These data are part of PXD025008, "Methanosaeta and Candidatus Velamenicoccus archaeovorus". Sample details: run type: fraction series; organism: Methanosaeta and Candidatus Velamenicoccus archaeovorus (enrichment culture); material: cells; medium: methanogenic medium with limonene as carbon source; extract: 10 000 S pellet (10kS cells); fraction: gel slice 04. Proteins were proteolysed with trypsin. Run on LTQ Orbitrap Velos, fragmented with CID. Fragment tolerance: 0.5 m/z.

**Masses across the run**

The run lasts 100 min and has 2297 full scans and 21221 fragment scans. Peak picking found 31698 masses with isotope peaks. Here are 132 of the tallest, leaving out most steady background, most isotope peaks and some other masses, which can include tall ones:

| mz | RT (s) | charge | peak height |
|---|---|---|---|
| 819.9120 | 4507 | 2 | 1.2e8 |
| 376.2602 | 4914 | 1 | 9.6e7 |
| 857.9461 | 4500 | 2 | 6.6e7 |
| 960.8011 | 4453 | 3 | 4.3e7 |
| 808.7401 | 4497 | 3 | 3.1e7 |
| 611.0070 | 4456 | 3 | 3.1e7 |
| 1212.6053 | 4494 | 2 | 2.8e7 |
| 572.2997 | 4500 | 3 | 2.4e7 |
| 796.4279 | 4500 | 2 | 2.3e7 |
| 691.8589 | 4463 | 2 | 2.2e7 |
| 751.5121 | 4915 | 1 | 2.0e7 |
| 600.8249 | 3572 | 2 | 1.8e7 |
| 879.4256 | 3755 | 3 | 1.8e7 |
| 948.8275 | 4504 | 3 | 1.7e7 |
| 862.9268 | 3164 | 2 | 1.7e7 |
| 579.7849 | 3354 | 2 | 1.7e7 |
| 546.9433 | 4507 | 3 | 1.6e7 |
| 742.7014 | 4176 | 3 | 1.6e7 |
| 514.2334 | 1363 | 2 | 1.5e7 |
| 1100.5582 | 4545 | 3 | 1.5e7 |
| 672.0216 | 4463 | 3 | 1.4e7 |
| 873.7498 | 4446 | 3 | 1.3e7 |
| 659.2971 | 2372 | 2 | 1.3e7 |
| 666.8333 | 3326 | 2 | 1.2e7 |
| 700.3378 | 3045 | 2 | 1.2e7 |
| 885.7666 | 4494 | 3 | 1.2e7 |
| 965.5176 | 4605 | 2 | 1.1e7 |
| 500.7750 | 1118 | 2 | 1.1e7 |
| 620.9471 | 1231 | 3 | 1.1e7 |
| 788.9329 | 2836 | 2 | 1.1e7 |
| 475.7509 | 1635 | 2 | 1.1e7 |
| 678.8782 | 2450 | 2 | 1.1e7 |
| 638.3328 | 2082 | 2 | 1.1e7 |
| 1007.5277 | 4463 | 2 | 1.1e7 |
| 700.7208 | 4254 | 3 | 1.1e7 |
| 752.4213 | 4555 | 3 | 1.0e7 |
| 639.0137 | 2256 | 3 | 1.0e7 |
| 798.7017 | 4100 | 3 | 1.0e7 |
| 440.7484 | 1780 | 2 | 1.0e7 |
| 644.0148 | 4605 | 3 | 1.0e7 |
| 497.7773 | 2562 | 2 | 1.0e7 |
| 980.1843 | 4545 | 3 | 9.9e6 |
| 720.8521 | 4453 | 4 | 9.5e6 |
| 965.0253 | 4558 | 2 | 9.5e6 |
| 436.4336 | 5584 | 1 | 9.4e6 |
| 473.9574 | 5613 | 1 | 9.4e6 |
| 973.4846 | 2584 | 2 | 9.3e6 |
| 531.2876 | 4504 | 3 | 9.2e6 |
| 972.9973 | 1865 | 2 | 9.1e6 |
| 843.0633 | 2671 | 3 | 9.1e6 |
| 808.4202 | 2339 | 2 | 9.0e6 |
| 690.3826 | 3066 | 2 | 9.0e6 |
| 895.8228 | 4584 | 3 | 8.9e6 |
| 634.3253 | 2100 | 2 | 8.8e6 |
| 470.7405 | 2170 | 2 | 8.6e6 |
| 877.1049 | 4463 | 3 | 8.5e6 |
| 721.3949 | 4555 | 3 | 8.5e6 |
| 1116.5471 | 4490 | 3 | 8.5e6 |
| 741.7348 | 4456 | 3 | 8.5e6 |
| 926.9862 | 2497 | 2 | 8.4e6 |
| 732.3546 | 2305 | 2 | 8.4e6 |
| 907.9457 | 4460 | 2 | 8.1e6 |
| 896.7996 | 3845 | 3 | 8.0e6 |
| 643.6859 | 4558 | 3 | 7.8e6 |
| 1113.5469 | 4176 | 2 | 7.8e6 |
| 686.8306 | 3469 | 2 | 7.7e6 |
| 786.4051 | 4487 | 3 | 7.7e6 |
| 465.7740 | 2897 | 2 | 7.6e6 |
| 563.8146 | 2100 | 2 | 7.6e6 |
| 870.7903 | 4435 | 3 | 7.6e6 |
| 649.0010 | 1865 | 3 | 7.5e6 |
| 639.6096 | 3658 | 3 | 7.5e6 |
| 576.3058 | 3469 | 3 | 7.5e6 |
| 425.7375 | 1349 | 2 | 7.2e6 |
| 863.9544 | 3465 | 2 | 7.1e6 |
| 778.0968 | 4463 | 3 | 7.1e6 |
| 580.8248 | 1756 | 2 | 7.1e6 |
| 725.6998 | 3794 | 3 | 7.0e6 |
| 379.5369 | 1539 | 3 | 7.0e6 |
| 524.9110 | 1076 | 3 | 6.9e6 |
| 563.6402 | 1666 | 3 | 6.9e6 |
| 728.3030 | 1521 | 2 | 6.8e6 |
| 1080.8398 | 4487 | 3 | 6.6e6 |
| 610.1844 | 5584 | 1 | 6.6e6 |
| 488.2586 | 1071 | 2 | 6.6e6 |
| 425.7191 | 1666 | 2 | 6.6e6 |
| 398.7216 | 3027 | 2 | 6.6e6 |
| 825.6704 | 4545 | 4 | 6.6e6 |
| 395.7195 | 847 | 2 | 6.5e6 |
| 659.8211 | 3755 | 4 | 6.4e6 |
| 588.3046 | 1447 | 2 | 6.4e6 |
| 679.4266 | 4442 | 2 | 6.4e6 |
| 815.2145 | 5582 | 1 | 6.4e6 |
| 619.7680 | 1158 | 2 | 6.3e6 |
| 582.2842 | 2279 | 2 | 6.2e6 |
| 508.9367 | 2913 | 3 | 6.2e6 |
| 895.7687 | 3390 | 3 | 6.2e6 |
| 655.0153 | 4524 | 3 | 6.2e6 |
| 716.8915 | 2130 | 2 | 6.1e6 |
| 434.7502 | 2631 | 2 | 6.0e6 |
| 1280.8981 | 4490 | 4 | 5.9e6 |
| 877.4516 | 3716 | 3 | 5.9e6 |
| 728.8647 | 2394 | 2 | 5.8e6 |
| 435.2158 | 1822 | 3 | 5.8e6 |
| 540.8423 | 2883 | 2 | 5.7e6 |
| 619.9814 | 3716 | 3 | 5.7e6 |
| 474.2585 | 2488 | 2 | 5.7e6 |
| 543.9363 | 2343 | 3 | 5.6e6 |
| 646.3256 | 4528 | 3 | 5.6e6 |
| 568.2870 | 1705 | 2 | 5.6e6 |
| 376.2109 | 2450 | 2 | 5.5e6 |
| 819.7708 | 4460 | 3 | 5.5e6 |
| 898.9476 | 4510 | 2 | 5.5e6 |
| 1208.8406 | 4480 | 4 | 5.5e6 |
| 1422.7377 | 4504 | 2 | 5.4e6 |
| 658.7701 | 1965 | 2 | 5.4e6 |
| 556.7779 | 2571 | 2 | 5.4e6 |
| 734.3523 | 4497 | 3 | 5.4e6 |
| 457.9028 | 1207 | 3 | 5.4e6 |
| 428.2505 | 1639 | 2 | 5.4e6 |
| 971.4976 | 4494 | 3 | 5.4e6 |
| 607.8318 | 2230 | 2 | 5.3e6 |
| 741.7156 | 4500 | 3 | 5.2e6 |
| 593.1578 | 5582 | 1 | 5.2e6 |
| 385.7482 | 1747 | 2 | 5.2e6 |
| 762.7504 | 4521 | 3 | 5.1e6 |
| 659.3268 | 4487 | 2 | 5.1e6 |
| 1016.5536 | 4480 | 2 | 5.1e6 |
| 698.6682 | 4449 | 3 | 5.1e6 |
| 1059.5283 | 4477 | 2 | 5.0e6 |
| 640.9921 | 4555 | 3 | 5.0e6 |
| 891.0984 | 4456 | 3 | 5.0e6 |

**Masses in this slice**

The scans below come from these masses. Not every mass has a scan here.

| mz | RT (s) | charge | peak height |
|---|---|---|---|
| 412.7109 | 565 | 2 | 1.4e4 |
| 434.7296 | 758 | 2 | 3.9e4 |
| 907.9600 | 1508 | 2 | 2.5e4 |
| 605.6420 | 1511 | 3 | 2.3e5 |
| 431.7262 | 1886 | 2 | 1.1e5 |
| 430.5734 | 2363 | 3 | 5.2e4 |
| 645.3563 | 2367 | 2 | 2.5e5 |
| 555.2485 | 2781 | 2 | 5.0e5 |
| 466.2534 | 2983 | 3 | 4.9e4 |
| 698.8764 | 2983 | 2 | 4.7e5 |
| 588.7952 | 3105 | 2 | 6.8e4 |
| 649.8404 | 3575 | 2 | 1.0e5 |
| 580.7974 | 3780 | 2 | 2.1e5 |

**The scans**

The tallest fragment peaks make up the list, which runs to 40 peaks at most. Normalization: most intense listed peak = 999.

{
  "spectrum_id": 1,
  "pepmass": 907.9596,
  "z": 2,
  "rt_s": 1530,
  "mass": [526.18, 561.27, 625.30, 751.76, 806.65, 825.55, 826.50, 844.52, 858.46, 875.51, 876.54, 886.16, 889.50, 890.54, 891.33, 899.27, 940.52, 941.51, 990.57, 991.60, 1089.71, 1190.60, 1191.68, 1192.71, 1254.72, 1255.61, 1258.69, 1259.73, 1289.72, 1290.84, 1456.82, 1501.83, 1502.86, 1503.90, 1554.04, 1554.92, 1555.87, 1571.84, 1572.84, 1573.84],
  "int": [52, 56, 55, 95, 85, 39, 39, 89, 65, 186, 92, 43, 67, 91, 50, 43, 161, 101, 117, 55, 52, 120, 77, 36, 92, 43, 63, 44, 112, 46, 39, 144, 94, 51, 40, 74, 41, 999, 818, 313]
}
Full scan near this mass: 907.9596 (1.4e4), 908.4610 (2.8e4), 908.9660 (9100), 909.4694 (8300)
Interpreted peaks: 561.27 -> y5 | 875.51 -> y8 +QSV | 990.57 -> y9 +D | 1089.71 -> y10 +V | 1190.60 -> y11 +T | 1289.72 -> y12 +V | 1501.83 -> y14 +PD | 751.76 -> y14++ | 526.18 -> b5 | 625.30 -> b6 +V | 825.55 -> b8 +TV | 940.52 -> b9 +D | 1254.72 -> b12 +QSV | 1456.82 -> b14 +TT | 1571.84 -> b15 +D | 858.46 -> y8-NH3 | 806.65 -> y15-H2O++ | 1554.92 -> b15-NH3 | 876.54 -> y8 iso1 | 941.51 -> b9 iso1 | 991.60 -> y9 iso1 | 1191.68 -> y11 iso1 | 1255.61 -> b12 iso1 | 1290.84 -> y12 iso1 | 1502.86 -> y14 iso1 | 1555.87 -> b15-NH3 iso1 | 1572.84 -> b15 iso1
Peptide matches:
- KGQPDVTVDQSVTTDPK 0.99

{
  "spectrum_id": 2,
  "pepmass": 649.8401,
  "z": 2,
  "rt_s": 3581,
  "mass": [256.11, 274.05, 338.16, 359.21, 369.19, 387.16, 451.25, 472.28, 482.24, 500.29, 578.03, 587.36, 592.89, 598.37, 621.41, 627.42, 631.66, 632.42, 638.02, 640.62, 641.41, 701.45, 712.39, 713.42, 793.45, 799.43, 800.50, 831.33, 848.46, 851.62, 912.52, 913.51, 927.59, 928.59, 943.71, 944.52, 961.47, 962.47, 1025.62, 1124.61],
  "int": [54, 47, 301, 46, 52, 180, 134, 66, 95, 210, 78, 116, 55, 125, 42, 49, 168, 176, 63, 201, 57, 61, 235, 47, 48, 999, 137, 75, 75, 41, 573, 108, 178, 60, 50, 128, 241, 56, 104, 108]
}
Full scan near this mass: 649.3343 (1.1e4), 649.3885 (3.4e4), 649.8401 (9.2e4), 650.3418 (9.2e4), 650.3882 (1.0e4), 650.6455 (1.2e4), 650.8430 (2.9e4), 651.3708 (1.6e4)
Interpreted peaks: 338.16 -> y2 +YR | 451.25 -> y3 +L | 598.37 -> y4 +F | 712.39 -> y5 +N | 799.43 -> y6 +S | 912.52 -> y7 +I | 1025.62 -> y8 +I | 578.03 -> y9++ +E | 621.41 -> y10++ +S | 274.05 -> b3 +GSE | 387.16 -> b4 +I | 500.29 -> b5 +I | 587.36 -> b6 +S | 701.45 -> b7 +N | 848.46 -> b8 +F | 961.47 -> b9 +L | 1124.61 -> b10 +Y | 256.11 -> b3-H2O | 369.19 -> b4-H2O | 482.24 -> b5-H2O | 831.33 -> b8-NH3 | 944.52 -> b9-NH3 | 359.21 -> a4 | 472.28 -> a5 | 640.62 -> prec-H2O++ | 713.42 -> y5 iso1 | 800.50 -> y6 iso1 | 913.51 -> y7 iso1 | 962.47 -> b9 iso1
Peptide matches:
- GSEIISNFLYR 0.99

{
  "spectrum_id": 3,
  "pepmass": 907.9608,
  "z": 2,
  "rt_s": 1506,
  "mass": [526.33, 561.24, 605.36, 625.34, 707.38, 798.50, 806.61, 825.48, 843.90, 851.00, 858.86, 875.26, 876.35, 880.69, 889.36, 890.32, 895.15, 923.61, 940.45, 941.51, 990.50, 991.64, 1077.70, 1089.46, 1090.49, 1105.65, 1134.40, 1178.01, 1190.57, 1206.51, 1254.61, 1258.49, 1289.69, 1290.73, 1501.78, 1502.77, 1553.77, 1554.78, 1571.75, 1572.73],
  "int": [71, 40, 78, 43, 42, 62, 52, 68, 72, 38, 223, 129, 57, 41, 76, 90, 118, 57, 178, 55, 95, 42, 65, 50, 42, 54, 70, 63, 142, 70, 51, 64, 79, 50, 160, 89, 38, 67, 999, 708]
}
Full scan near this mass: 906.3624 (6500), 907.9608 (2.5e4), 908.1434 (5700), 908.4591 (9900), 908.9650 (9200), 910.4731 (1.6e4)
The same precursor as scan 1 and at about the same time. The peaks in common include that scan's b12, b15, y5, y9, y10, y11, y12 and y14.
Interpreted peaks: 561.24 -> y5 | 990.50 -> y9 | 1089.46 -> y10 +V | 1190.57 -> y11 +T | 1289.69 -> y12 +V | 1501.78 -> y14 +PD | 843.90 -> y16++ +GQ | 526.33 -> b5 | 625.34 -> b6 +V | 825.48 -> b8 +TV | 940.45 -> b9 +D | 1254.61 -> b12 +QSV | 1571.75 -> b15 +TTD | 923.61 -> b9-NH3 | 1553.77 -> b15-H2O | 1554.78 -> b15-NH3 | 941.51 -> b9 iso1 | 991.64 -> y9 iso1 | 1090.49 -> y10 iso1 | 1290.73 -> y12 iso1 | 1502.77 -> y14 iso1 | 1572.73 -> b15 iso1
Peptide matches:
- KGQPDVTVDQSVTTDPK 0.99

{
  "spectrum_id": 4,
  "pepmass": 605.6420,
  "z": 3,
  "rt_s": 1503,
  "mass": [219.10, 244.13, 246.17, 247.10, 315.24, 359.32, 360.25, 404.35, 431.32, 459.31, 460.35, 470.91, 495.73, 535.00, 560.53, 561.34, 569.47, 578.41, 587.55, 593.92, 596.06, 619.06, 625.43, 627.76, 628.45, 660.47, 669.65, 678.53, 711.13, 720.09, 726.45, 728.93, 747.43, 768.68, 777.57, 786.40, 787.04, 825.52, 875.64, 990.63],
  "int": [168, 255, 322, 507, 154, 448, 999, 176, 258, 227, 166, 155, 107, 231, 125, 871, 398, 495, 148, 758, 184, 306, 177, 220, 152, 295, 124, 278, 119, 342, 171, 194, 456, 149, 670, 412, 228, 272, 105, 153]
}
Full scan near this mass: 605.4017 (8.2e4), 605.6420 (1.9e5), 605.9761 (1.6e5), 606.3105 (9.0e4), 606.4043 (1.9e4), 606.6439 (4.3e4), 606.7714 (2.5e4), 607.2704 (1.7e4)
Same neutral mass as scan 1, in a different charge state and at about the same time. The peaks in common include that scan's b6, b8, y5, y8 and y9.
Interpreted peaks: 244.13 -> y2 +PK | 359.32 -> y3 +D | 460.35 -> y4 +T | 561.34 -> y5 +T | 660.47 -> y6 +V | 747.43 -> y7 +S | 875.64 -> y8 +Q | 990.63 -> y9 +D | 495.73 -> y9++ | 596.06 -> y11++ +TV | 625.43 -> b6 | 726.45 -> b7 +T | 825.52 -> b8 +V | 470.91 -> b9++ +D | 535.00 -> b10++ +Q | 578.41 -> b11++ +S | 627.76 -> b12++ +V | 678.53 -> b13++ +T | 728.93 -> b14++ +T | 786.40 -> b15++ +D | 404.35 -> b8-H2O++ | 569.47 -> b11-H2O++ | 619.06 -> b12-H2O++ | 669.65 -> b13-H2O++ | 720.09 -> b14-H2O++ | 777.57 -> b15-H2O++
Peptide matches:
- KGQPDVTVDQSVTTDPK 0.99

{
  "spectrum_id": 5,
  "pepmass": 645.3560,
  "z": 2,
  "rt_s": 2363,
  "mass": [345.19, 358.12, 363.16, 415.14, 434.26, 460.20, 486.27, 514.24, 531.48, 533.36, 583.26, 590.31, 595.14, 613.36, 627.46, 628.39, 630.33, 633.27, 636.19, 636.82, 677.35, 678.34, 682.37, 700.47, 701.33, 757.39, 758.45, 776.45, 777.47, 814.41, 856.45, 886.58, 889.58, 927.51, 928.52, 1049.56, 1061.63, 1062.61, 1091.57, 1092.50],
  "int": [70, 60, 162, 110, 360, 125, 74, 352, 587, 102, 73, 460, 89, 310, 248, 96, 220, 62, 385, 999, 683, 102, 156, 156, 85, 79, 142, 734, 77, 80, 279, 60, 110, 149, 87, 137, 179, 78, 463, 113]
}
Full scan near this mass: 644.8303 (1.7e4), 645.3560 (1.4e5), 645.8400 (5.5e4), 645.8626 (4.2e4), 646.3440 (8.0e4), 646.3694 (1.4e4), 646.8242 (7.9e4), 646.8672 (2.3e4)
Interpreted peaks: 363.16 -> y3 +TSR | 434.26 -> y4 +A | 533.36 -> y5 +V | 590.31 -> y6 +G | 677.35 -> y7 +S | 776.45 -> y8 +V | 889.58 -> y9 +I | 1091.57 -> y11 +SD | 514.24 -> b5 | 613.36 -> b6 +V | 700.47 -> b7 +S | 757.39 -> b8 +G | 856.45 -> b9 +V | 927.51 -> b10 +A | 345.19 -> y3-H2O | 758.45 -> y8-H2O | 682.37 -> b7-H2O | 486.27 -> a5 | 636.82 -> prec-H2O++ | 678.34 -> y7 iso1 | 701.33 -> b7 iso1 | 777.47 -> y8 iso1 | 928.52 -> b10 iso1 | 1092.50 -> y11 iso1
Peptide matches:
- VVSDIVSGVATSR 0.99

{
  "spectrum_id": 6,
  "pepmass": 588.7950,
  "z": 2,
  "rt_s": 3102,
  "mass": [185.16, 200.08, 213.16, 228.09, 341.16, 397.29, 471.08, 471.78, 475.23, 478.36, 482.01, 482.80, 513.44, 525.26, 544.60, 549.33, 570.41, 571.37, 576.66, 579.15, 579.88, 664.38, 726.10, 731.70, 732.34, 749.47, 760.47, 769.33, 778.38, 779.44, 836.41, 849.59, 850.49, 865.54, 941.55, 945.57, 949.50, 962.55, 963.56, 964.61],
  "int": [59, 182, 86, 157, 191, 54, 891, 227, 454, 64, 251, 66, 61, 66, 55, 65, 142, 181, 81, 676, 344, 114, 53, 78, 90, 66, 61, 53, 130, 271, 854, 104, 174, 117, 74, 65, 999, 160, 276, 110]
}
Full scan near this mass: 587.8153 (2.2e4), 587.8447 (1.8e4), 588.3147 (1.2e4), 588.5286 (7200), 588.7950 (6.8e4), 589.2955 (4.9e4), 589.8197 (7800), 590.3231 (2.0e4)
Interpreted peaks: 478.36 -> y4 | 664.38 -> y5 +W | 779.44 -> y6 +D | 836.41 -> y7 +G | 949.50 -> y8 +I | 475.23 -> y8++ | 228.09 -> b2 +NI | 341.16 -> b3 +I | 513.44 -> b5 +GD | 945.57 -> b8 +WM[Oxidation]V | 200.08 -> a2 | 579.88 -> prec-H2O++
Peptide matches:
- NIIGDWM[Oxidation]VGR 0.99

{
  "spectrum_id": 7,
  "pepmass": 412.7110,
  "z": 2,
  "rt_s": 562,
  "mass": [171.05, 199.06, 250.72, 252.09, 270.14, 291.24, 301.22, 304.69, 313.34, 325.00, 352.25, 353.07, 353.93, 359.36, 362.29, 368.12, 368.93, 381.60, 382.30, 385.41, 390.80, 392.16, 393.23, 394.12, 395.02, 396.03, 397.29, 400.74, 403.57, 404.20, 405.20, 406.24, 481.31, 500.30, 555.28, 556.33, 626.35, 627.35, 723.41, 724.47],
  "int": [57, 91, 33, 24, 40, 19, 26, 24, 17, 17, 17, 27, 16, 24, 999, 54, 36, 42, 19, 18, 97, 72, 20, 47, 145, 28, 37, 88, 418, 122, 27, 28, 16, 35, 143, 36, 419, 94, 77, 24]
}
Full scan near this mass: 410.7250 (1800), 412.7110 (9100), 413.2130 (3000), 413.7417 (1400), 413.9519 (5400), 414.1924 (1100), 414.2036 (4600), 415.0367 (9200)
Interpreted peaks: 291.24 -> y3 +GSK | 392.16 -> y4 +T | 555.28 -> y5 +Y | 626.35 -> y6 +A | 723.41 -> y7 +P | 362.29 -> y7++ | 199.06 -> b2 +TP | 270.14 -> b3 +A | 252.09 -> b3-H2O | 171.05 -> a2 | 403.57 -> prec-H2O++ | 393.23 -> y4 iso1 | 556.33 -> y5 iso1 | 627.35 -> y6 iso1 | 724.47 -> y7 iso1
Peptide matches:
- TPAYTGSK 0.99

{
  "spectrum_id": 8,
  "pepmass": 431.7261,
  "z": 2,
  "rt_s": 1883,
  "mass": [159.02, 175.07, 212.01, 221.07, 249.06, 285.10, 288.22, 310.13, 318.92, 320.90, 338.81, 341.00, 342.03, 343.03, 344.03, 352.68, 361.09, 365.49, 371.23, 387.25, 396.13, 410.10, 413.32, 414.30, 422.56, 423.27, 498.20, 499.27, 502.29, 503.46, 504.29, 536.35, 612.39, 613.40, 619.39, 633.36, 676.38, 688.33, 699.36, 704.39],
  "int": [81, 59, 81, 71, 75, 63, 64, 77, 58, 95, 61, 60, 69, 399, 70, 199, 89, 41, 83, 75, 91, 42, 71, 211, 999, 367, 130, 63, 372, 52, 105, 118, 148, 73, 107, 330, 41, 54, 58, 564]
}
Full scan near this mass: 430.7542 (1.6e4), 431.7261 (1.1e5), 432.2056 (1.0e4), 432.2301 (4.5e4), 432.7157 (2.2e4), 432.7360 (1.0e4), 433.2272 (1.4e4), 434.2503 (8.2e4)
Interpreted peaks: 175.07 -> y1 +R | 288.22 -> y2 +I | 387.25 -> y3 +V | 502.29 -> y4 +D | 633.36 -> y5 +M | 704.39 -> y6 +A | 352.68 -> y6++ | 396.13 -> y7++ +S | 159.02 -> b2 +AS | 361.09 -> b4 +AM | 688.33 -> b7 +DVI | 212.01 -> b3-H2O | 422.56 -> prec-H2O++ | 503.46 -> y4 iso1
Peptide matches:
- ASAMDVIR 0.99

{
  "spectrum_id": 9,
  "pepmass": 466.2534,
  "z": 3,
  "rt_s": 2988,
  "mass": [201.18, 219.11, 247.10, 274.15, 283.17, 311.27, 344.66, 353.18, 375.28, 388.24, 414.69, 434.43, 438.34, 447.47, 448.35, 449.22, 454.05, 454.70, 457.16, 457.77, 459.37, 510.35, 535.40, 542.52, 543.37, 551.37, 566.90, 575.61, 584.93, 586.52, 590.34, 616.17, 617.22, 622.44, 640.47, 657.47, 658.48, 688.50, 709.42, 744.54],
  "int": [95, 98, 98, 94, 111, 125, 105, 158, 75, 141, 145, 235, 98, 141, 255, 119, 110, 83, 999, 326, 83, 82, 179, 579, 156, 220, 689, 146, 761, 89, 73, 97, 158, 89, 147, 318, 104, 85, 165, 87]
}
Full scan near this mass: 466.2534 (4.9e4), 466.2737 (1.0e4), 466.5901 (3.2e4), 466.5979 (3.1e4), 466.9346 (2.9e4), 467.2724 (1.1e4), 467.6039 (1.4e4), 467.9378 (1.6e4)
Interpreted peaks: 388.24 -> y4 | 551.37 -> y5 +Y | 622.44 -> y6 +A | 709.42 -> y7 +S | 247.10 -> b2 +VF | 688.50 -> b6 | 344.66 -> b6++ | 590.34 -> b11++ | 201.18 -> y2-NH3 | 566.90 -> y11-H2O++ | 219.11 -> a2
Peptide matches:
- VFLQEASAYGLAK 0.99

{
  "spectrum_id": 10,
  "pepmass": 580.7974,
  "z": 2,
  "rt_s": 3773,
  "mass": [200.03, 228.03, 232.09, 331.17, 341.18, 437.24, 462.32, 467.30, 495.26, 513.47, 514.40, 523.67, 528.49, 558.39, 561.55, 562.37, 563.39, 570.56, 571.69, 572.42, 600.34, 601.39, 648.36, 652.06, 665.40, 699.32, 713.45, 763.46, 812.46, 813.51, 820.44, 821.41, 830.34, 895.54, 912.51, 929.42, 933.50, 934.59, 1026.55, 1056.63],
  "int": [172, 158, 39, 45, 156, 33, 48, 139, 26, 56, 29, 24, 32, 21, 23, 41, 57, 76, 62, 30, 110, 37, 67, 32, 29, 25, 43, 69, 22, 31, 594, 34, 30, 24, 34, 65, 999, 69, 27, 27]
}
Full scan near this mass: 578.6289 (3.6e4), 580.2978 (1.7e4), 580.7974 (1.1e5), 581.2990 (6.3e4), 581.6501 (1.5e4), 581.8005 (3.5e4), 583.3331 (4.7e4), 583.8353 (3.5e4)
Against scan 6, this peptide measures about 16.00 Da lighter. Shared peaks include scan 6's b2, b3 and b5. Shifted by that mass: that scan's b8 to 929.42, y4 to 462.32, y5 to 648.36, y6 to 763.46, y7 to 820.44.
Interpreted peaks: 232.09 -> y2 +GR | 331.17 -> y3 +V | 462.32 -> y4 +M | 648.36 -> y5 +W | 763.46 -> y6 +D | 820.44 -> y7 +G | 933.50 -> y8 +I | 467.30 -> y8++ | 228.03 -> b2 +NI | 341.18 -> b3 +I | 513.47 -> b5 +GD | 699.32 -> b6 +W | 830.34 -> b7 +M | 929.42 -> b8 +V | 495.26 -> b5-H2O | 812.46 -> b7-H2O | 813.51 -> b7-NH3 | 912.51 -> b8-NH3 | 200.03 -> a2 | 821.41 -> y7 iso1 | 934.59 -> y8 iso1
Peptide matches:
- NIIGDWMVGR 0.99

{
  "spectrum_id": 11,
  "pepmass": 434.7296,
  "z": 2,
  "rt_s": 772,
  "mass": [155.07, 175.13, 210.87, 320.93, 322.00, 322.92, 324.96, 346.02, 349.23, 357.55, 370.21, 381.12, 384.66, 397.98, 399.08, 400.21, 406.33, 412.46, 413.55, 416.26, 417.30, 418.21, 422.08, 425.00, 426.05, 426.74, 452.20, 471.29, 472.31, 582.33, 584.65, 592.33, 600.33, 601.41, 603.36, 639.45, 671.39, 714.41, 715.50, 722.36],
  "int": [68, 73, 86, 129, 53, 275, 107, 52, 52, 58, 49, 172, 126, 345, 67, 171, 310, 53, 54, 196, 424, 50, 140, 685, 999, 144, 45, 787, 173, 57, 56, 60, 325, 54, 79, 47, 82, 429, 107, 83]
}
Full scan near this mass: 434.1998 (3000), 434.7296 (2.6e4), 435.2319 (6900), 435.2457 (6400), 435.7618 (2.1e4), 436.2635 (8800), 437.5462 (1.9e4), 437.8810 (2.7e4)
Interpreted peaks: 471.29 -> y5 | 600.33 -> y6 +E | 714.41 -> y7 +N | 406.33 -> y8++ +P | 155.07 -> b2 +GP | 722.36 -> b8 | 582.33 -> y6-H2O | 381.12 -> b4-NH3 | 592.33 -> b7-NH3 | 370.21 -> a4 | 426.05 -> prec-H2O++ | 472.31 -> y5 iso1 | 601.41 -> y6 iso1 | 715.50 -> y7 iso1
Peptide matches:
- GPNEPGGIK 0.95

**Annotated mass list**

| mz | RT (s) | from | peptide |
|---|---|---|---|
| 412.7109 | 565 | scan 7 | TPAYTGSK |
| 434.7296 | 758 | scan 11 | GPNEPGGIK |
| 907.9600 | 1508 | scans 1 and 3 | KGQPDVTVDQSVTTDPK |
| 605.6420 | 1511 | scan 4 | KGQPDVTVDQSVTTDPK |
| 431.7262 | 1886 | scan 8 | ASAMDVIR |
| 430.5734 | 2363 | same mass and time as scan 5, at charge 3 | VVSDIVSGVATSR |
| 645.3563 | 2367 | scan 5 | VVSDIVSGVATSR |
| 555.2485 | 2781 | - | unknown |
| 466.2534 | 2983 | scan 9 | VFLQEASAYGLAK |
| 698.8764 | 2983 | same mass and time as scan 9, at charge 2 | VFLQEASAYGLAK |
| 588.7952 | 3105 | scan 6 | NIIGDWM[Oxidation]VGR |
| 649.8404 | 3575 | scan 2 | GSEIISNFLYR |
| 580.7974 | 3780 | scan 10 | NIIGDWMVGR |